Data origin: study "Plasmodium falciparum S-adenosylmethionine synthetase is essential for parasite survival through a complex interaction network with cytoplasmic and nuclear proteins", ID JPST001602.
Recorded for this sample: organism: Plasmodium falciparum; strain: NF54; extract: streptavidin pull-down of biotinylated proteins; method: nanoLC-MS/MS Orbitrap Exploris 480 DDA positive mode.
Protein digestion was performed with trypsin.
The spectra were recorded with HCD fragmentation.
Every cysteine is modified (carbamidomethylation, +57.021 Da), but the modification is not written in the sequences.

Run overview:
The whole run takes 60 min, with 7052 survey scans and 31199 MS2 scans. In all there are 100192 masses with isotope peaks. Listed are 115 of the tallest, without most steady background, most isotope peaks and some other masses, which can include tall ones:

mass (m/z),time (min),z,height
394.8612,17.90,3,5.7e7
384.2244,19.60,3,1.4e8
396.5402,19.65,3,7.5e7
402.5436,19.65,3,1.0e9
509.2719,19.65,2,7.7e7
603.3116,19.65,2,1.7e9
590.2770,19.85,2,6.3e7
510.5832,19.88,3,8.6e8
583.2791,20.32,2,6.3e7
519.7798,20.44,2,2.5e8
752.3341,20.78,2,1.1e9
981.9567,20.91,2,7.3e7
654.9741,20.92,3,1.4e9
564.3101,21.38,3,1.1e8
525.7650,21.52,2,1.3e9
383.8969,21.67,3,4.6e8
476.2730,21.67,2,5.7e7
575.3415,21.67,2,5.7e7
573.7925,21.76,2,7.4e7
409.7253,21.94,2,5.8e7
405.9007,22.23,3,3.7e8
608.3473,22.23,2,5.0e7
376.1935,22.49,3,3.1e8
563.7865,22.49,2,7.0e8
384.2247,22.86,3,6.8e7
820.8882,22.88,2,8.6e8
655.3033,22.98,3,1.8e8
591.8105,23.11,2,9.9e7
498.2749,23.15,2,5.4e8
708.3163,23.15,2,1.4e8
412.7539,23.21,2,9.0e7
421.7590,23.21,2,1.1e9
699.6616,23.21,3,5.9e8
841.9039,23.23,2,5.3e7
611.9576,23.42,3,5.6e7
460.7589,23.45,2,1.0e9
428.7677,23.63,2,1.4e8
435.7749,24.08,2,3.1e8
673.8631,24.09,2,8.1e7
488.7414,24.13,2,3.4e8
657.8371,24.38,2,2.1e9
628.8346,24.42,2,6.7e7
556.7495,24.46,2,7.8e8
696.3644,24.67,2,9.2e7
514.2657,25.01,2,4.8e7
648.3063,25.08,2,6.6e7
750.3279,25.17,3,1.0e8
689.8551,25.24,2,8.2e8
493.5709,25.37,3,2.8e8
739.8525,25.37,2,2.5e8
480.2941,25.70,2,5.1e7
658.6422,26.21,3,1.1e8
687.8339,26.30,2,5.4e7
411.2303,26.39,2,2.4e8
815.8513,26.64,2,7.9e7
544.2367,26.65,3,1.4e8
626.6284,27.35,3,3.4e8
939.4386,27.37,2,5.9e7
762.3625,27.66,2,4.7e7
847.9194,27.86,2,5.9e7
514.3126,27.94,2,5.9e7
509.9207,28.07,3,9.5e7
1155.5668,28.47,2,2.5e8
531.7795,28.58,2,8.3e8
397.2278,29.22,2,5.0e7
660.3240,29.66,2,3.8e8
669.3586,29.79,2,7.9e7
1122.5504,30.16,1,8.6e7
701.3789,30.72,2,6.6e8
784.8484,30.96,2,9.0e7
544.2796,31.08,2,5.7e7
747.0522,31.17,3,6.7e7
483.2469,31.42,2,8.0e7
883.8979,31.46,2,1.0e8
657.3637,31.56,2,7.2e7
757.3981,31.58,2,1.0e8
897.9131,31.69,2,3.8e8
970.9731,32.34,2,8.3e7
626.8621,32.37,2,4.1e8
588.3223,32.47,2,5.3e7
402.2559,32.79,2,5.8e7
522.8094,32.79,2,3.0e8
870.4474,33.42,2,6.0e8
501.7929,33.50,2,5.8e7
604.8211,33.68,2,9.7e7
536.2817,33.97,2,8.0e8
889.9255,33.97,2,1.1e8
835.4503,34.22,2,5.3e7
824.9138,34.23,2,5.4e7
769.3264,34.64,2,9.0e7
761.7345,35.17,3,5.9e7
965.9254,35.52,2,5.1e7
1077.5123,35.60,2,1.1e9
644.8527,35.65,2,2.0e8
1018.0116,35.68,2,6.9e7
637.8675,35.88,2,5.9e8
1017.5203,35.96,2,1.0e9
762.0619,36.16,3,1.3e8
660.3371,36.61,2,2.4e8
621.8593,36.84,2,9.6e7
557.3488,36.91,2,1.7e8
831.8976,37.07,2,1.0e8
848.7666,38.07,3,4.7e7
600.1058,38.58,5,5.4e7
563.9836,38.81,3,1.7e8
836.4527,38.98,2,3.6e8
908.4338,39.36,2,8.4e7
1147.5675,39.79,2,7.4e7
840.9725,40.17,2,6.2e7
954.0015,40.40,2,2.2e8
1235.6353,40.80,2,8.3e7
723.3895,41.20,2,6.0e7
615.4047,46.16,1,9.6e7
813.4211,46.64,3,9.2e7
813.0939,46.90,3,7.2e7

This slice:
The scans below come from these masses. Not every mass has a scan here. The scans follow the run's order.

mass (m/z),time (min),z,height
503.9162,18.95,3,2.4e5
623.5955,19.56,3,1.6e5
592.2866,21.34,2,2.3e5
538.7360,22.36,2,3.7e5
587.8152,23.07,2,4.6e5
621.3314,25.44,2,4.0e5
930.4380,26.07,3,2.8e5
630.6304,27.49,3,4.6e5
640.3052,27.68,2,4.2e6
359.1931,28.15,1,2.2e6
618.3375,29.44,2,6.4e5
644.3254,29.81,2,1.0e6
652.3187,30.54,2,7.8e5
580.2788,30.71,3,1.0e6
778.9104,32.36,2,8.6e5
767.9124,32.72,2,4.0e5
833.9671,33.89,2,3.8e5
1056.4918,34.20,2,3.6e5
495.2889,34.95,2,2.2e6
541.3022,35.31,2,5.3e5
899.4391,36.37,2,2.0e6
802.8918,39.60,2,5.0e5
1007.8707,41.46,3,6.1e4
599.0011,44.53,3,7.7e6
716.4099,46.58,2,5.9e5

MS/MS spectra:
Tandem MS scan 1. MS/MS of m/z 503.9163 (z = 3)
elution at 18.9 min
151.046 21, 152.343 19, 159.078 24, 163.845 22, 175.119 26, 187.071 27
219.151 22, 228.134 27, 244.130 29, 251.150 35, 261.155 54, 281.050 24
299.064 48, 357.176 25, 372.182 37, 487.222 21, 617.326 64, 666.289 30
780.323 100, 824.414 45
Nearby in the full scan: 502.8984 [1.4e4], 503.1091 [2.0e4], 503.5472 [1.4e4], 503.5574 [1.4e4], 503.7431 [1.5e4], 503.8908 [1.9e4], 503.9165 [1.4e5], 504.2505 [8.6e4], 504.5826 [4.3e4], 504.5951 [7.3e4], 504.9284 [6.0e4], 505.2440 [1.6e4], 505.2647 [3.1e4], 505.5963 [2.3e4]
Match: GELHNDNINLENK
Confidence: 90%
Fragment matches:
- a(2), 159.078
- b(2), 187.071
- internal NI, 228.134
- y(2)-NH3, 244.130
- internal LH, 251.150
- y(2), 261.155
- internal NLE, 357.176
- y(3)-H2O, 372.182
- y(5), 617.326
- b(6), 666.289
- b(7), 780.323

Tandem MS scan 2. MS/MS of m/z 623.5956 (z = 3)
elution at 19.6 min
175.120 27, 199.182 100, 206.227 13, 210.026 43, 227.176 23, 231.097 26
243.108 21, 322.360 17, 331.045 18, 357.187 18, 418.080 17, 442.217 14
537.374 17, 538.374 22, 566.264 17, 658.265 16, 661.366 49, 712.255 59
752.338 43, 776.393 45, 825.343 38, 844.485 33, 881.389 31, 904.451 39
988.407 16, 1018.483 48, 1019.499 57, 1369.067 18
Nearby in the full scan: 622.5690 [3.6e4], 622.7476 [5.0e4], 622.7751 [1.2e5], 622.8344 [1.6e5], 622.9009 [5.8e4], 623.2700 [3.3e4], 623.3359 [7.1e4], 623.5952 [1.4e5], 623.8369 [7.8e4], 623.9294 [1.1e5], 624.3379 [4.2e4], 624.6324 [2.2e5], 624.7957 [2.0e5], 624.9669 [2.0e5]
Match: DDTHNELYEEGNNYR
Confidence: 90%
Fragment matches:
- y(1), 175.120
- b(6), 712.255
- y(6), 752.338
- b(7), 825.343
- y(7), 881.389
- b(8), 988.407

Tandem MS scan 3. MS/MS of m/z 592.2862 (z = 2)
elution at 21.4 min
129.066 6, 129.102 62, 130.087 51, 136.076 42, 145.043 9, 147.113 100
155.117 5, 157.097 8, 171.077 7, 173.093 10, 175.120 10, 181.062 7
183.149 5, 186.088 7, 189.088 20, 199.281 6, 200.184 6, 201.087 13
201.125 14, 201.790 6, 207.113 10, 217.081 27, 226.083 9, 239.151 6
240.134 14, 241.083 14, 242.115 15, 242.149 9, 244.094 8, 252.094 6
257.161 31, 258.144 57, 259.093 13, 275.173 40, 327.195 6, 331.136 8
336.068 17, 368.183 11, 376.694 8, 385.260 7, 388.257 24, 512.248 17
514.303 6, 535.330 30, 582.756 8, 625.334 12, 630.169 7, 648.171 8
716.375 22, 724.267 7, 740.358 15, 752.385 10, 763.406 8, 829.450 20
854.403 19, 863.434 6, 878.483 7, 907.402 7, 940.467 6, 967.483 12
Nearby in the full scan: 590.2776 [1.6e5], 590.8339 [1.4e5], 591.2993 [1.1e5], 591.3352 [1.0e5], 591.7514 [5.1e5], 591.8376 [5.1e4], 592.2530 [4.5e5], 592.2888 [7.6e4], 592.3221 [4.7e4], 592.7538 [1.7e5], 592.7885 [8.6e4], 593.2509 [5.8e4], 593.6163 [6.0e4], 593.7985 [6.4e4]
Match: SELNDISYSR
Confidence: 95%
Fragment matches:
- Imm-Y, 136.076
- y(1), 175.120
- a(2), 189.088
- b(2), 217.081
- y(4), 512.248
- y(5), 625.334
- y(6), 740.358
- y(7), 854.403
- y(8), 967.483

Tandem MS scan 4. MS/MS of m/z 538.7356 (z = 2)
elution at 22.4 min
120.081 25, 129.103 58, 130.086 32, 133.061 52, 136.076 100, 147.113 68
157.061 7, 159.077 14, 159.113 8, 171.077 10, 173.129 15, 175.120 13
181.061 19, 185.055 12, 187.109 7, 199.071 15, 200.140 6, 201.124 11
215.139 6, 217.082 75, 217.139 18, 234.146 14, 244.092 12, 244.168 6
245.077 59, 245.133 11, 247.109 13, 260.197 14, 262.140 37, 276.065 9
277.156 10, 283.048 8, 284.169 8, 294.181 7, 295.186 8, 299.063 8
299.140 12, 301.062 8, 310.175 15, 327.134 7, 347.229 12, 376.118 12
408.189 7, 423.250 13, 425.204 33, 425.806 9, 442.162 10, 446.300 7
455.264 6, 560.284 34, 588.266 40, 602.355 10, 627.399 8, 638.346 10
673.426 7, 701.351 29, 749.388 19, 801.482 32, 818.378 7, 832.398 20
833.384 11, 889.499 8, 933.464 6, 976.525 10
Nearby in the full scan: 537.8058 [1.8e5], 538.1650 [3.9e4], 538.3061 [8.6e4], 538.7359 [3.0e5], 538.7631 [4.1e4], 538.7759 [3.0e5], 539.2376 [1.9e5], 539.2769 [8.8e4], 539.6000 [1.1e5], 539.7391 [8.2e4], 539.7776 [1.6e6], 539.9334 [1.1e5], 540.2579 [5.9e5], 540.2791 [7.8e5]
Match: DEMIYYDK
Confidence: 99%
Fragment matches:
- y(1)-H2O, 129.103
- y(1)-NH3, 130.086
- Imm-Y, 136.076
- y(1), 147.113
- a(2), 217.082
- internal MI-CO, 217.139
- b(2), 245.077
- internal MI, 245.133
- y(2), 262.140
- internal IY, 277.156
- internal YY-CO, 299.140
- internal YY, 327.134
- b(3), 376.118
- y(6)-NH3++, 408.189
- y(3), 425.204
- internal YYD, 442.162
- y(4), 588.266
- y(5), 701.351
- y(6), 832.398

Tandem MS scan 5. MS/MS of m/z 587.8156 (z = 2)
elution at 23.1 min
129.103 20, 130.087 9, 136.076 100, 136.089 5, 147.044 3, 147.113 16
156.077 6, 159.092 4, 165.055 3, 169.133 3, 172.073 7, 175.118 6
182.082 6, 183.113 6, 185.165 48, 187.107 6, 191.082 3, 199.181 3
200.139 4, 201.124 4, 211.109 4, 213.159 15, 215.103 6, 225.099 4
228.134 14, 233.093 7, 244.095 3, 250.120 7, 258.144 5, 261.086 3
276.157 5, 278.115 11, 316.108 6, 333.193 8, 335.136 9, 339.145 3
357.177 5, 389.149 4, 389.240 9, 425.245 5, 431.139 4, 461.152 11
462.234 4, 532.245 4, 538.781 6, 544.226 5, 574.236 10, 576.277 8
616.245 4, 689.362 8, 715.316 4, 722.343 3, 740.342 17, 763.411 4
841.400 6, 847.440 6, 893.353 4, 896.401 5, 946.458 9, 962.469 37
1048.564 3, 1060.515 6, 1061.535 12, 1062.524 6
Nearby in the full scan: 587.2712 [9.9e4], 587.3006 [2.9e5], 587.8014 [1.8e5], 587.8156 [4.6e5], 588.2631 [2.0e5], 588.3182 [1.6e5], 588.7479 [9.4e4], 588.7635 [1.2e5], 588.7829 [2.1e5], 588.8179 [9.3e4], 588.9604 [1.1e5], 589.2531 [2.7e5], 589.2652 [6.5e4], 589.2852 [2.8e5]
Match: IVDSEEIIEK
Confidence: 99%
Fragment matches:
- y(1)-H2O, 129.103
- y(1)-NH3, 130.087
- y(1), 147.113
- a(2), 185.165
- b(2), 213.159
- y(2)-H2O, 258.144
- y(2), 276.157
- y(3), 389.240
- internal DSEE, 461.152
- y(7), 847.440
- y(8), 962.469
- y(9), 1061.535
Likely co-fragmented peptide: LNEQINEWK [z=2] - b(2) 228.134, y(2) 333.193, b(3) 357.177, y(3) 462.234, y(4) 576.277, y(5) 689.362, b(7) 841.400, y(7) 946.458

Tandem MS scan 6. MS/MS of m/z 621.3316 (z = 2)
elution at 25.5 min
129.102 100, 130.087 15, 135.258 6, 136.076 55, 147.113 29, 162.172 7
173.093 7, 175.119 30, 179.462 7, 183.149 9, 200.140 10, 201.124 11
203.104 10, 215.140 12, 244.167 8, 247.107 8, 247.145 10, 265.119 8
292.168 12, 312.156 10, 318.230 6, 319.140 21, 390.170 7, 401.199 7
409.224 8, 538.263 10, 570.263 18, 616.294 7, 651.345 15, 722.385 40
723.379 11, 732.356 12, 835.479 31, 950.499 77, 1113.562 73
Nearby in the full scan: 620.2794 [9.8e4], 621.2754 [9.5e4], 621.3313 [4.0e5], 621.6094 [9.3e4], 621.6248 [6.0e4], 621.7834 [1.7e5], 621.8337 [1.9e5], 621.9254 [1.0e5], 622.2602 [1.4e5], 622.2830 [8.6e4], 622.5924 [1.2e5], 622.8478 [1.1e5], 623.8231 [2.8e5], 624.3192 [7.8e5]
Match: KYDLAIEAYR
Confidence: 99%
Fragment matches:
- Imm-Y, 136.076
- y(1), 175.119
- b(2), 292.168
- b(3)-NH3, 390.170
- y(3), 409.224
- y(4), 538.263
- y(5), 651.345
- y(6), 722.385
- y(7), 835.479
- y(8), 950.499
- y(9), 1113.562

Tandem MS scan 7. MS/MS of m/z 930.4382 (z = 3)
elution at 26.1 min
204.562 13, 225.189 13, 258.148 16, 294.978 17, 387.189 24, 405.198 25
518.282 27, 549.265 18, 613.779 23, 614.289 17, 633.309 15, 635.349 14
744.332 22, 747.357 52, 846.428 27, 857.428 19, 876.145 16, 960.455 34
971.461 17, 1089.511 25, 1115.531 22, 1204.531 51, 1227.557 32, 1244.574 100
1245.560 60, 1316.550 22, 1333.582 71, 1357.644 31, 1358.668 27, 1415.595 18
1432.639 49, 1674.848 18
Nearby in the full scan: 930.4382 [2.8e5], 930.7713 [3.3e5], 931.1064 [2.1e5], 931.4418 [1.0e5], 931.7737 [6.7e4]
Match: IKEEEDINGSEIVEDENVNDIEEK
Confidence: 99%
Fragment matches:
- y(2)-H2O, 258.148
- y(3)-H2O, 387.189
- y(3), 405.198
- y(4), 518.282
- b(10)-H2O++, 549.265
- b(11)-H2O++, 613.779
- y(5), 633.309
- b(6), 744.332
- y(6), 747.357
- y(7), 846.428
- b(7), 857.428
- y(8), 960.455
- b(8), 971.461
- y(9), 1089.511
- b(10), 1115.531
- y(10), 1204.531
- b(11)-NH3, 1227.557
- b(11), 1244.574
- y(11)-NH3, 1316.550
- y(11), 1333.582
- b(12), 1357.644
- y(12)-NH3, 1415.595
- y(12), 1432.639

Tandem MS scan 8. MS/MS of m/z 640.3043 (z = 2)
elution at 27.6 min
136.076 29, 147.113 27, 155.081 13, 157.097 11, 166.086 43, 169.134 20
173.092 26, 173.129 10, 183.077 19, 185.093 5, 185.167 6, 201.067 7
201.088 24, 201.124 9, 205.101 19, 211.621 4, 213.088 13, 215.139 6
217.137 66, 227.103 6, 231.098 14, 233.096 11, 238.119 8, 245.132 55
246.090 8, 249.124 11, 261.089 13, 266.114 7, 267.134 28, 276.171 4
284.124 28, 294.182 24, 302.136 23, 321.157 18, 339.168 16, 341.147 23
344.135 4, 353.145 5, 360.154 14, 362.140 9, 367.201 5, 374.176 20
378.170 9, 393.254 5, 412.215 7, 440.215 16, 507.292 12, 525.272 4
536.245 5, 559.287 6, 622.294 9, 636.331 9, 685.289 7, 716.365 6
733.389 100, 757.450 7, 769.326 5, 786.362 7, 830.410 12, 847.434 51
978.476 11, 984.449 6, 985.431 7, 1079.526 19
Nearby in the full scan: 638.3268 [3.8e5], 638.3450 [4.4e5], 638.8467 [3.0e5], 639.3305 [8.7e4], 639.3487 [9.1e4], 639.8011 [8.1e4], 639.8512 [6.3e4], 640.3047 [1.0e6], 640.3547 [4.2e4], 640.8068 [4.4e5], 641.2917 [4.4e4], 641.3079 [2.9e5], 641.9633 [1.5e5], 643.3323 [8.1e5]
Match: EATMNPENVFK
Confidence: 99%
Fragment matches:
- y(1), 147.113
- a(2), 173.092
- b(2)-H2O, 183.077
- b(2), 201.088
- y(2)-H2O, 276.171
- b(3)-H2O, 284.124
- y(2), 294.182
- b(3), 302.136
- internal NPE, 341.147
- y(6)++, 367.201
- y(3), 393.254
- internal PENV, 440.215
- y(4), 507.292
- y(5), 636.331
- y(6)-NH3, 716.365
- y(6), 733.389
- y(7)-NH3, 830.410
- y(7), 847.434
- y(8), 978.476
- y(9), 1079.526

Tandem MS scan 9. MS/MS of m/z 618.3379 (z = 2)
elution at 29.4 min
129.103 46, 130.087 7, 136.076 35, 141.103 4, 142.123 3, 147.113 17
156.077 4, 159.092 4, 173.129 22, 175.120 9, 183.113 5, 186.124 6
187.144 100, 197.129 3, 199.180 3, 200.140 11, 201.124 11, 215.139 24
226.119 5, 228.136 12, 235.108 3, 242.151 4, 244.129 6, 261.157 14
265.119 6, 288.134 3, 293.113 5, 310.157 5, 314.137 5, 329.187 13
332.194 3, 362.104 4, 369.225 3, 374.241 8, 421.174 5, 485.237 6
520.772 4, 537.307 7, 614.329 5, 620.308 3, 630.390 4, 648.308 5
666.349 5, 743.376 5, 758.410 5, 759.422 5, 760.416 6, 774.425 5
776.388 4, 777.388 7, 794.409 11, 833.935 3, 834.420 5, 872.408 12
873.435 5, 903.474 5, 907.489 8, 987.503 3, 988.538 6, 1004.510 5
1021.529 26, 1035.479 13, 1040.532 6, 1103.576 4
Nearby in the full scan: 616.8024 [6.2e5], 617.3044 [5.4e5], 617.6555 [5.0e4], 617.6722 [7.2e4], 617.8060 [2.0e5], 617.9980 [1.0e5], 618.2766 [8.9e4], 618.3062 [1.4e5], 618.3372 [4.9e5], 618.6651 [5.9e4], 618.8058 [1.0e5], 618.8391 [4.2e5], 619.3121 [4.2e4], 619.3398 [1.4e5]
Match: TINIQEYINK
Confidence: 99%
Fragment matches:
- y(1)-H2O, 129.103
- y(1)-NH3, 130.087
- Imm-Y, 136.076
- y(1), 147.113
- a(2), 187.144
- b(2)-H2O, 197.129
- internal IN-CO, 200.140
- b(2), 215.139
- internal IN, 228.136
- internal IQ, 242.151
- y(2)-NH3, 244.129
- y(2), 261.157
- internal EY-CO, 265.119
- internal EY, 293.113
- b(3), 329.187
- y(3), 374.241
- internal QEY, 421.174
- internal NIQE, 485.237
- y(4), 537.307
- y(5), 666.349
- y(6)-H2O, 776.388
- y(6)-NH3, 777.388
- y(6), 794.409
- y(7), 907.489
- y(8)-NH3, 1004.510
- y(8), 1021.529

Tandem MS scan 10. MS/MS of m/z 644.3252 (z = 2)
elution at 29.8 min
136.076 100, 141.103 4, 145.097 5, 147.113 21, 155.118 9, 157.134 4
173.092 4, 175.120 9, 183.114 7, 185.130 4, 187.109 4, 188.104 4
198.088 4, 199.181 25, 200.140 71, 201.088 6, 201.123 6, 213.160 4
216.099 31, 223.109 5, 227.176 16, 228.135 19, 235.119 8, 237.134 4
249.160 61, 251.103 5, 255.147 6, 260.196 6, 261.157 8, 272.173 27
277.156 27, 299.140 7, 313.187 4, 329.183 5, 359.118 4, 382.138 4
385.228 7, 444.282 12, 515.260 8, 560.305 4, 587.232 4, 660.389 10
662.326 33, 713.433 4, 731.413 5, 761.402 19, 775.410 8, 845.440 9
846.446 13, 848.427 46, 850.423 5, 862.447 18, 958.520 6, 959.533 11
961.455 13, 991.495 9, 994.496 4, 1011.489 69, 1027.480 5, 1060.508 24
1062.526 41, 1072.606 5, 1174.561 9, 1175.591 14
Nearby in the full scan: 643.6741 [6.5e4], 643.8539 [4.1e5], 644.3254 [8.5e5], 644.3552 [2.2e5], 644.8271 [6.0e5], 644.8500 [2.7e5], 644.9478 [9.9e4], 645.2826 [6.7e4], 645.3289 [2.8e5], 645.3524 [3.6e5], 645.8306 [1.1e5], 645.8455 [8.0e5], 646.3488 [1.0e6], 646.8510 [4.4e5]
Match: LYYSVFNEPR
Confidence: 99%
Fragment matches:
- Imm-Y, 136.076
- y(1), 175.120
- internal SV, 187.109
- internal YS-CO, 223.109
- a(2), 249.160
- internal YS, 251.103
- y(2)-NH3, 255.147
- y(2), 272.173
- b(2), 277.156
- y(4), 515.260
- y(5), 662.326
- y(6), 761.402
- y(7), 848.427
- y(8), 1011.489
- y(9), 1174.561
Likely co-fragmented peptide: ILAESDGIMIAR [z=2] - b(2) 227.176, y(6) 660.389, y(8) 862.447, y(9) 991.495, y(10) 1062.526

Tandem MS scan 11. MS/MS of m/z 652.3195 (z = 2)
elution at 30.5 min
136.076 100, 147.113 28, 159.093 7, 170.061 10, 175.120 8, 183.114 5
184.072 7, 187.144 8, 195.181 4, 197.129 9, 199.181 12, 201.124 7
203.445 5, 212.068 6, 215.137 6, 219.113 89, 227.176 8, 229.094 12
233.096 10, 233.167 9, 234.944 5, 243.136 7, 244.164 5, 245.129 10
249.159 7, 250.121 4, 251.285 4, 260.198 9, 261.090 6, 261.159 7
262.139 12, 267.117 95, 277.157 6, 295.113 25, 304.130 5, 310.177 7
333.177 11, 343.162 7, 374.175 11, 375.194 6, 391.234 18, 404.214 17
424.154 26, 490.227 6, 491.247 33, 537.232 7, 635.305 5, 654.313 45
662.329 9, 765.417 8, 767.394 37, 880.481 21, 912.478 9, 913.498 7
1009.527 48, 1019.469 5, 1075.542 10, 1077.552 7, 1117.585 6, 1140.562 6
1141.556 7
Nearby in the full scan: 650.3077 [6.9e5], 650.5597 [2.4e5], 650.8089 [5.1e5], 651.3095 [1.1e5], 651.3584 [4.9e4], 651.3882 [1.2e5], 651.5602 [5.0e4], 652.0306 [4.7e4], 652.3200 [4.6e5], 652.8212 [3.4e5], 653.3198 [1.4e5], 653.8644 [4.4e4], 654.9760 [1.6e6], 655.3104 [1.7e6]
Match: YMELLYSAADK
Confidence: 99%
Fragment matches:
- Imm-Y, 136.076
- y(1), 147.113
- internal LL-CO, 199.181
- internal EL-CO, 215.137
- internal LL, 227.176
- internal ME-CO, 233.096
- internal EL, 243.136
- internal LY-CO, 249.159
- internal ME, 261.090
- y(2), 262.139
- a(2), 267.117
- internal LY, 277.157
- b(2), 295.113
- y(3), 333.177
- internal MEL, 374.175
- y(7)-H2O++, 375.194
- y(4), 404.214
- b(3), 424.154
- y(5), 491.247
- b(4), 537.232
- y(6), 654.313
- y(7), 767.394
- y(8), 880.481
- y(9), 1009.527
- y(10), 1140.562
- y(10) isotope, 1141.556

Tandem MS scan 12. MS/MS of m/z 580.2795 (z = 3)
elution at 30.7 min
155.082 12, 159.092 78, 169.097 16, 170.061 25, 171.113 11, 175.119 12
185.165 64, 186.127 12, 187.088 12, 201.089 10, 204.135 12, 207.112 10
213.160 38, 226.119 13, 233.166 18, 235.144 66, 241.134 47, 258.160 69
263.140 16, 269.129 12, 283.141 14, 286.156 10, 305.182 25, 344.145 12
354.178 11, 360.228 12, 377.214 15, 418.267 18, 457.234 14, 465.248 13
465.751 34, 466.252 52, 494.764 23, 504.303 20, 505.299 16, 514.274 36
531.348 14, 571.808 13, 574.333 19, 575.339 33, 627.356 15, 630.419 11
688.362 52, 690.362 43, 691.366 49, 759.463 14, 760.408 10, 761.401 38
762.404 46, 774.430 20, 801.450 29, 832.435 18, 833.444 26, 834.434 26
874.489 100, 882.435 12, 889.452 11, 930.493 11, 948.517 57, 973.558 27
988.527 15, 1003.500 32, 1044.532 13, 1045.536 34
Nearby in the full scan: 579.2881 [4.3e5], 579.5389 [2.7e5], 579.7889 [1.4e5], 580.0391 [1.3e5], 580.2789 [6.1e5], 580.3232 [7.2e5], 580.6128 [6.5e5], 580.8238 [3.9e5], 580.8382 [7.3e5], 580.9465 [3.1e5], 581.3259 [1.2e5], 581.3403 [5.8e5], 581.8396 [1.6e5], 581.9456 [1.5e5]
Match: VYAESWNDFIHTTR
Confidence: 99%
Fragment matches:
- Imm-W, 159.092
- y(1), 175.119
- a(2), 235.144
- b(2), 263.140
- y(3), 377.214
- y(4), 514.274
- y(5), 627.356
- y(6), 774.430
- y(7), 889.452
- y(8), 1003.500
Likely co-fragmented peptide: LVFLGEQAVGK [z=2] - y(2) 204.135, b(2) 213.160, b(3) 360.228, y(7) 688.362, y(8) 801.450, y(9) 948.517

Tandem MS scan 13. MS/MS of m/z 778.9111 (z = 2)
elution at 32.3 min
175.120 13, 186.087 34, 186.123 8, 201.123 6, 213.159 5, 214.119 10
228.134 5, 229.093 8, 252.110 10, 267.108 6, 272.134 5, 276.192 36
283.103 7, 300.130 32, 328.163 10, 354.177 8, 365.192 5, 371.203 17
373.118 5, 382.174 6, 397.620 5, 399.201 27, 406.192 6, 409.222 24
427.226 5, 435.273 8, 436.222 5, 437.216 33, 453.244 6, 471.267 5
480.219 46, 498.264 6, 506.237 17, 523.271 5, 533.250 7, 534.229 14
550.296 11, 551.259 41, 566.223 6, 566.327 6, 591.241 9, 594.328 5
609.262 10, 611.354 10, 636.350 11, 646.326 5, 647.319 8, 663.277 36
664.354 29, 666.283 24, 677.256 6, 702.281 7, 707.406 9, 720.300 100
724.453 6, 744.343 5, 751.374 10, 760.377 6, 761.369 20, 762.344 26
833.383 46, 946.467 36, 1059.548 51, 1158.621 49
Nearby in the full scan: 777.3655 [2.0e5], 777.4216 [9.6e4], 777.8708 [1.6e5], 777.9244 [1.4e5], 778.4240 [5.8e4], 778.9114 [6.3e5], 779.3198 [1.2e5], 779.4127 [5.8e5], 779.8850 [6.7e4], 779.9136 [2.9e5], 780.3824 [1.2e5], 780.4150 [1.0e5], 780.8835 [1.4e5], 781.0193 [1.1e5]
Match: ANNVVLLLGPCDSGK
Confidence: 99%
Fragment matches:
- b(2), 186.087
- y(2)-H2O, 186.123
- internal VL, 213.159
- internal NV, 214.119
- internal NN, 229.093
- a(3), 272.134
- b(3)-NH3, 283.103
- b(3), 300.130
- internal NNV, 328.163
- a(4), 371.203
- internal PCD, 373.118
- b(4)-NH3, 382.174
- b(4), 399.201
- y(4), 406.192
- b(5), 498.264
- y(5), 566.223
- b(6)-NH3, 594.328
- b(6), 611.354
- y(6), 663.277
- y(7)-H2O, 702.281
- b(7)-NH3, 707.406
- y(7), 720.300
- y(8), 833.383
- y(9), 946.467
- y(10), 1059.548
- y(11), 1158.621

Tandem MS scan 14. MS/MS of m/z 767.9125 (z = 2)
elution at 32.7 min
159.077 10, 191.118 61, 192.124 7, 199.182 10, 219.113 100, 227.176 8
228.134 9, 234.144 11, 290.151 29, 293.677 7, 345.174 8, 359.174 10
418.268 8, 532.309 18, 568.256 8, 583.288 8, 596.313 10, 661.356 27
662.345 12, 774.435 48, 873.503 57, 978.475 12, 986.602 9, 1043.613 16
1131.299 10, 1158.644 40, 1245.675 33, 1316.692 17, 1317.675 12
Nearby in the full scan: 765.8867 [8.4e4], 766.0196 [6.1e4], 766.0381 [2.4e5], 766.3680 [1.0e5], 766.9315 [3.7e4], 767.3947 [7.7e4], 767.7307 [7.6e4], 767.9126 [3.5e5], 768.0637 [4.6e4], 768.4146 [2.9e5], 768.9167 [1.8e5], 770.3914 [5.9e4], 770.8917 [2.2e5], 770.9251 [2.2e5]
Match: FAASDGIVLENLASK
Confidence: 99%
Fragment matches:
- internal AS, 159.077
- a(2), 191.118
- a(2) isotope, 192.124
- b(2), 219.113
- internal NL, 228.134
- y(2), 234.144
- b(3), 290.151
- b(4)-H2O, 359.174
- y(4), 418.268
- y(5), 532.309
- y(6), 661.356
- y(7), 774.435
- y(8), 873.503
- y(9), 986.602
- y(10), 1043.613
- y(11), 1158.644
- y(12), 1245.675
- y(13), 1316.692

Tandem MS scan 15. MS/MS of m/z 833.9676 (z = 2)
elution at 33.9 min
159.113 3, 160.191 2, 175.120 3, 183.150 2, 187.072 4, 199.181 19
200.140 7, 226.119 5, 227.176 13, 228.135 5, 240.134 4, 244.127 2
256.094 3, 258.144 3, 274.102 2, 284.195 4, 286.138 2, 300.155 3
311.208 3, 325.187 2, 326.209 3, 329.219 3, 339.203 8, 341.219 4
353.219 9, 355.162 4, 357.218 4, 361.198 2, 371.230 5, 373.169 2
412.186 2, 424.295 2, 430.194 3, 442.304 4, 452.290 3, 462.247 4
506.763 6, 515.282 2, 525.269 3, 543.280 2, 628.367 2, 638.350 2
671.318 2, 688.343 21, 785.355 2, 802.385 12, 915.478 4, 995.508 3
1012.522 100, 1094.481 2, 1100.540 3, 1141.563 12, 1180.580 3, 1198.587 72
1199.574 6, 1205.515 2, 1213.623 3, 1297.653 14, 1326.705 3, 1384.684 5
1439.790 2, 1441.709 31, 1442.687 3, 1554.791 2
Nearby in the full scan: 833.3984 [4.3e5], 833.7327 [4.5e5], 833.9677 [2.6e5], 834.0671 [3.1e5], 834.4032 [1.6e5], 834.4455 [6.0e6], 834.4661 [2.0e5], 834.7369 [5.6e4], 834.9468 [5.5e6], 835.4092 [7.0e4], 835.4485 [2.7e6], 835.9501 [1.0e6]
Match: NIIIINK[Biotin]EDIQK
Confidence: 30%
Alternatives: NIIIINKEDIQK[Biotin] (prob. 5%); another sequence or form (prob. 65%)
Fragment matches (top candidate):
- a(2), 200.140
- b(2), 228.135
- y(2)-NH3, 258.144
- b(3), 341.219
- y(3)-NH3, 371.230
- y(7), 1100.540
- y(8), 1213.623
- y(9), 1326.705
- y(10), 1439.790

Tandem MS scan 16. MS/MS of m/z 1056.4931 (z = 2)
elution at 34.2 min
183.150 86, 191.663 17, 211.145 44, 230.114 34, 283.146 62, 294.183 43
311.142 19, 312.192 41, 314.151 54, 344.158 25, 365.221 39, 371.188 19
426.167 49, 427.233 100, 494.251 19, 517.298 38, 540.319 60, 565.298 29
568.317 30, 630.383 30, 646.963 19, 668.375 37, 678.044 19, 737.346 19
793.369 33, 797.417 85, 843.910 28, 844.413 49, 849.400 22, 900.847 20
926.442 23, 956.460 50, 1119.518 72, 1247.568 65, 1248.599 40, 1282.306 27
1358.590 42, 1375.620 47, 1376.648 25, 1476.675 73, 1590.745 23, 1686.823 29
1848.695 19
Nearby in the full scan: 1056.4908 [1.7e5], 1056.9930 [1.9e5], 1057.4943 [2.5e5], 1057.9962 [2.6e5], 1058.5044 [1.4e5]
Match: YFDPLTQQYYNNAEAFK
Confidence: 99%
Fragment matches:
- internal PL-CO, 183.150
- internal PL, 211.145
- internal TQ, 230.114
- a(2), 283.146
- y(2), 294.183
- b(2), 311.142
- internal PLT, 312.192
- y(3), 365.221
- b(3), 426.167
- y(4), 494.251
- y(5), 565.298
- b(6), 737.346
- y(7), 793.369
- y(14)++, 843.910
- y(14)++ isotope, 844.413
- y(8), 956.460
- y(9), 1119.518
- y(10), 1247.568
- y(11)-NH3, 1358.590
- y(11), 1375.620
- y(12), 1476.675
- y(14), 1686.823

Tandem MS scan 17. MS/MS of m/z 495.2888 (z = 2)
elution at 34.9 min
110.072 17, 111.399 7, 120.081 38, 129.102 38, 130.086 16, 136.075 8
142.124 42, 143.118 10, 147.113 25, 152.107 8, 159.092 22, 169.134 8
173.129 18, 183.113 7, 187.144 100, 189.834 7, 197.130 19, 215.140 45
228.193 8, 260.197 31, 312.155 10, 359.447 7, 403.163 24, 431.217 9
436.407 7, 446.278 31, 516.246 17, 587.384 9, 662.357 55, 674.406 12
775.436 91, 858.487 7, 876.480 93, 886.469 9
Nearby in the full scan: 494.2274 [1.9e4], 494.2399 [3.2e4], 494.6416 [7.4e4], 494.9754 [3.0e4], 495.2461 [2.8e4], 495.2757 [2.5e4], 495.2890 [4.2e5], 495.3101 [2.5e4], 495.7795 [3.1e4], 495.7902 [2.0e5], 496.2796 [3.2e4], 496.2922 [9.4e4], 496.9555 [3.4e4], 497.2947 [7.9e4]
Match: ITLSEWLK
Confidence: 99%
Fragment matches:
- y(1)-H2O, 129.102
- y(1)-NH3, 130.086
- y(1), 147.113
- Imm-W, 159.092
- a(2), 187.144
- b(2)-H2O, 197.130
- b(2), 215.140
- y(2), 260.197
- internal SEW, 403.163
- internal TLSE, 431.217
- y(3), 446.278
- internal LSEW, 516.246
- y(5), 662.357
- y(6), 775.436
- y(7)-H2O, 858.487
- y(7), 876.480

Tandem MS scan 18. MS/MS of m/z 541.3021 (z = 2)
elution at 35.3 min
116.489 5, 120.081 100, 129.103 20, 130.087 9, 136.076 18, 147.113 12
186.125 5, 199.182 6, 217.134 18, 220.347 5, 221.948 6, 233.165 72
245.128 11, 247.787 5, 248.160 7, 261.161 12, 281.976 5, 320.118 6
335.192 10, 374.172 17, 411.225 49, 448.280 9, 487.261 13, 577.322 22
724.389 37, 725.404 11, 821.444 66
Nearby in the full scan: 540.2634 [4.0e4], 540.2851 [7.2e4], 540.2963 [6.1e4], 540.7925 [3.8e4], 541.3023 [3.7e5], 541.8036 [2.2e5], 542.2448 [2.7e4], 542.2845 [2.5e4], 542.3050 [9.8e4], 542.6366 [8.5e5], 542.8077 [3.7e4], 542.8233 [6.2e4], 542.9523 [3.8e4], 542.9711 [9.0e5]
Match: FLPFELSTK
Confidence: 99%
Fragment matches:
- Imm-F, 120.081
- y(1)-H2O, 129.103
- y(1)-NH3, 130.087
- y(1), 147.113
- internal PF-CO, 217.134
- a(2), 233.165
- internal PF, 245.128
- y(2), 248.160
- b(2), 261.161
- y(3), 335.192
- internal PFE, 374.172
- y(7)++, 411.225
- y(4), 448.280
- y(5), 577.322
- y(6), 724.389
- y(7), 821.444

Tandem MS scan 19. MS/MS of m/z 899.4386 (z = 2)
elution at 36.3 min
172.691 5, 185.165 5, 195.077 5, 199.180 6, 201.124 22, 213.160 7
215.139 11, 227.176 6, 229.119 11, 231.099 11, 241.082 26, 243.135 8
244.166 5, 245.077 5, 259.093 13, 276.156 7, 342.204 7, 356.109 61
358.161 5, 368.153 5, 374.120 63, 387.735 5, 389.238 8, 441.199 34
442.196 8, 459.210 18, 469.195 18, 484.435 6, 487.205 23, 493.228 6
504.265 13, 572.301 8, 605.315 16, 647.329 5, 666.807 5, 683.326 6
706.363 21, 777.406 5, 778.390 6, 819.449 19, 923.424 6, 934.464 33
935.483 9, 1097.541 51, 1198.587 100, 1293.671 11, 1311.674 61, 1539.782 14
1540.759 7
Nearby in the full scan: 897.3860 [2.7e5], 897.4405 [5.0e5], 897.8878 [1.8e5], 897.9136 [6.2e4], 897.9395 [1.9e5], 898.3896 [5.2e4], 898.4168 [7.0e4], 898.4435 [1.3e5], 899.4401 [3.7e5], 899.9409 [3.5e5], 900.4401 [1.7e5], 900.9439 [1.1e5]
Match: EEDILTYDLTTDLEK
Confidence: 99%
Fragment matches:
- internal IL-CO, 199.180
- internal DI-CO, 201.124
- internal LT, 215.139
- internal IL, 227.176
- internal DI, 229.119
- a(2), 231.099
- b(2)-H2O, 241.082
- internal LE, 243.135
- internal ED, 245.077
- b(2), 259.093
- y(2), 276.156
- internal DIL, 342.204
- b(3)-H2O, 356.109
- internal EDI, 358.161
- b(3), 374.120
- y(3), 389.238
- a(4), 459.210
- b(4)-H2O, 469.195
- b(4), 487.205
- internal LTYD, 493.228
- y(4), 504.265
- y(5), 605.315
- y(11)-H2O++, 647.329
- b(6)-H2O, 683.326
- y(6), 706.363
- y(7), 819.449
- y(9), 1097.541
- y(10), 1198.587
- y(11)-H2O, 1293.671
- y(11), 1311.674
- y(13), 1539.782

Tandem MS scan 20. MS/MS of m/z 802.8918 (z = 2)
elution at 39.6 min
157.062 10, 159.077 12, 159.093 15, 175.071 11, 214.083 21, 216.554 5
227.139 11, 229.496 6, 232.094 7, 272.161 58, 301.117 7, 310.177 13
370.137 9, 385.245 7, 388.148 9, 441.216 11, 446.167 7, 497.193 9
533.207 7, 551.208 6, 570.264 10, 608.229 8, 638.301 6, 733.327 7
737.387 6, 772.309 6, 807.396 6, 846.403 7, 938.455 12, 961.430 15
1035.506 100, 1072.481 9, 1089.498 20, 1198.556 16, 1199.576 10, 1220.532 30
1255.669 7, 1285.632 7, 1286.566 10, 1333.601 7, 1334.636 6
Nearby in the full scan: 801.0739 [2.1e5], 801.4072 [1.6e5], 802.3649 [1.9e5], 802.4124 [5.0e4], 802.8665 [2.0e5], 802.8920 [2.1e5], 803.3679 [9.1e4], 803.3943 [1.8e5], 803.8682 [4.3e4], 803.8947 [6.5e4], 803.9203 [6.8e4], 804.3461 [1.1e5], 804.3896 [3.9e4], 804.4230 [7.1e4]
Match: TGLLMQDLYEMYK
Confidence: 99%
Fragment matches:
- b(2), 159.077
- b(3), 272.161
- y(2), 310.177
- b(4), 385.245
- y(3), 441.216
- y(4), 570.264
- y(5), 733.327
- y(6), 846.403
- y(7), 961.430
- b(9), 1035.506
- y(8)-NH3, 1072.481
- y(8), 1089.498
- y(9), 1220.532
- y(10), 1333.601

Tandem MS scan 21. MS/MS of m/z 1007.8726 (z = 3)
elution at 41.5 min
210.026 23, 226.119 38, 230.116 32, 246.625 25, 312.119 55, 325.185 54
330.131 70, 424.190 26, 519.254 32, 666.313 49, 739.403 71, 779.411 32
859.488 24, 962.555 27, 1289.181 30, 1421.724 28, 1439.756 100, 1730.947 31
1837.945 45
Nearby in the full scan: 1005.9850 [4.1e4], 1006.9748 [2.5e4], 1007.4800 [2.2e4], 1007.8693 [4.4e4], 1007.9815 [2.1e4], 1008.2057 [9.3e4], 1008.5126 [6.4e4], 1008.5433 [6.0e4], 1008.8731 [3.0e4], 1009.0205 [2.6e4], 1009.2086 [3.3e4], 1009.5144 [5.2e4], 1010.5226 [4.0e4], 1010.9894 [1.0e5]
Match: no reliable match

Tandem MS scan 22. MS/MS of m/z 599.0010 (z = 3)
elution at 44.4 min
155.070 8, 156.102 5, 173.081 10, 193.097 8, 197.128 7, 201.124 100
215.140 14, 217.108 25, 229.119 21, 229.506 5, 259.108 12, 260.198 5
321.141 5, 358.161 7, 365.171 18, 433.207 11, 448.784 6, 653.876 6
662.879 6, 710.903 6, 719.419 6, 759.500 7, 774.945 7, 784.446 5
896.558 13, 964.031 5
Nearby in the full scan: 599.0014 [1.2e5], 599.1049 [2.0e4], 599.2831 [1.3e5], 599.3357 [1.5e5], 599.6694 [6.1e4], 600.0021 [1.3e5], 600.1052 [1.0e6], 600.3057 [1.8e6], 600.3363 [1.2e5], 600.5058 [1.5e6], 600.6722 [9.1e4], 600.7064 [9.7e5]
Match: DIEIEDAIHTAILTLK
Confidence: 80%
Alternatives: DLELEDAIHTAILTLK (prob. 10%)
Fragment matches (top candidate):
- internal LT-H2O, 197.128
- a(2), 201.124
- internal LT, 215.140
- b(2), 229.119
- y(2), 260.198
- b(3), 358.161
- y(8)++, 448.784
- y(12)-H2O++, 653.876
- y(12)++, 662.879
- y(13)-NH3++, 710.903
- y(13)++, 719.419
- y(7), 759.500
- y(8), 896.558

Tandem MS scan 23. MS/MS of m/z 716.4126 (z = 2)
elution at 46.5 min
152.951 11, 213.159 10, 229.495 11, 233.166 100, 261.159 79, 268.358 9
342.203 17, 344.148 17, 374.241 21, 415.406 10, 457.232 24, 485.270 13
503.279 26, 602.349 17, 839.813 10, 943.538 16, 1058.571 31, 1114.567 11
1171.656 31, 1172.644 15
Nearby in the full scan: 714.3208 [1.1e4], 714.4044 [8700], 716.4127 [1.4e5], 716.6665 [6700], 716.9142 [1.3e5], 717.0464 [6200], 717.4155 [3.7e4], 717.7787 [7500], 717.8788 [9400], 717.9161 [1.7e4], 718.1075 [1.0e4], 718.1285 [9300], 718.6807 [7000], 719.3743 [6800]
Match: FLIDDILVELNK
Confidence: 99%
Fragment matches:
- internal LV, 213.159
- a(2), 233.166
- b(2), 261.159
- internal LID, 342.203
- b(3), 374.241
- y(4)-H2O, 485.270
- y(4), 503.279
- y(5), 602.349
- y(8), 943.538
- b(9), 1058.571
- b(10), 1171.656

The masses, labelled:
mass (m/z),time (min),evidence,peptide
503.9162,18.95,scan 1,GELHNDNINLENK
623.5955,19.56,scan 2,DDTHNELYEEGNNYR
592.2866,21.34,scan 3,SELNDISYSR
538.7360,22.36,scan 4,DEMIYYDK
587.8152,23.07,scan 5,IVDSEEIIEK
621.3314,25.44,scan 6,KYDLAIEAYR
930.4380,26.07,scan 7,IKEEEDINGSEIVEDENVNDIEEK
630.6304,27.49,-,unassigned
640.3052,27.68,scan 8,EATMNPENVFK
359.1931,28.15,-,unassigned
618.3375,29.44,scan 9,TINIQEYINK
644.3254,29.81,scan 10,LYYSVFNEPR
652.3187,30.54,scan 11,YMELLYSAADK
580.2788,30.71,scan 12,VYAESWNDFIHTTR
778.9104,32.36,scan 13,ANNVVLLLGPCDSGK
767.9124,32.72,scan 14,FAASDGIVLENLASK
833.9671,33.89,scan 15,NIIIINK[Biotin]EDIQK (only a guess)
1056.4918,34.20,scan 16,YFDPLTQQYYNNAEAFK
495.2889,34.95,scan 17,ITLSEWLK
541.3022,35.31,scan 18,FLPFELSTK
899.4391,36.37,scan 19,EEDILTYDLTTDLEK
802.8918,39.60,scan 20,TGLLMQDLYEMYK
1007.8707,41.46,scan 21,unassigned
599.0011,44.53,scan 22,DIEIEDAIHTAILTLK (I or L uncertain)
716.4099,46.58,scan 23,FLIDDILVELNK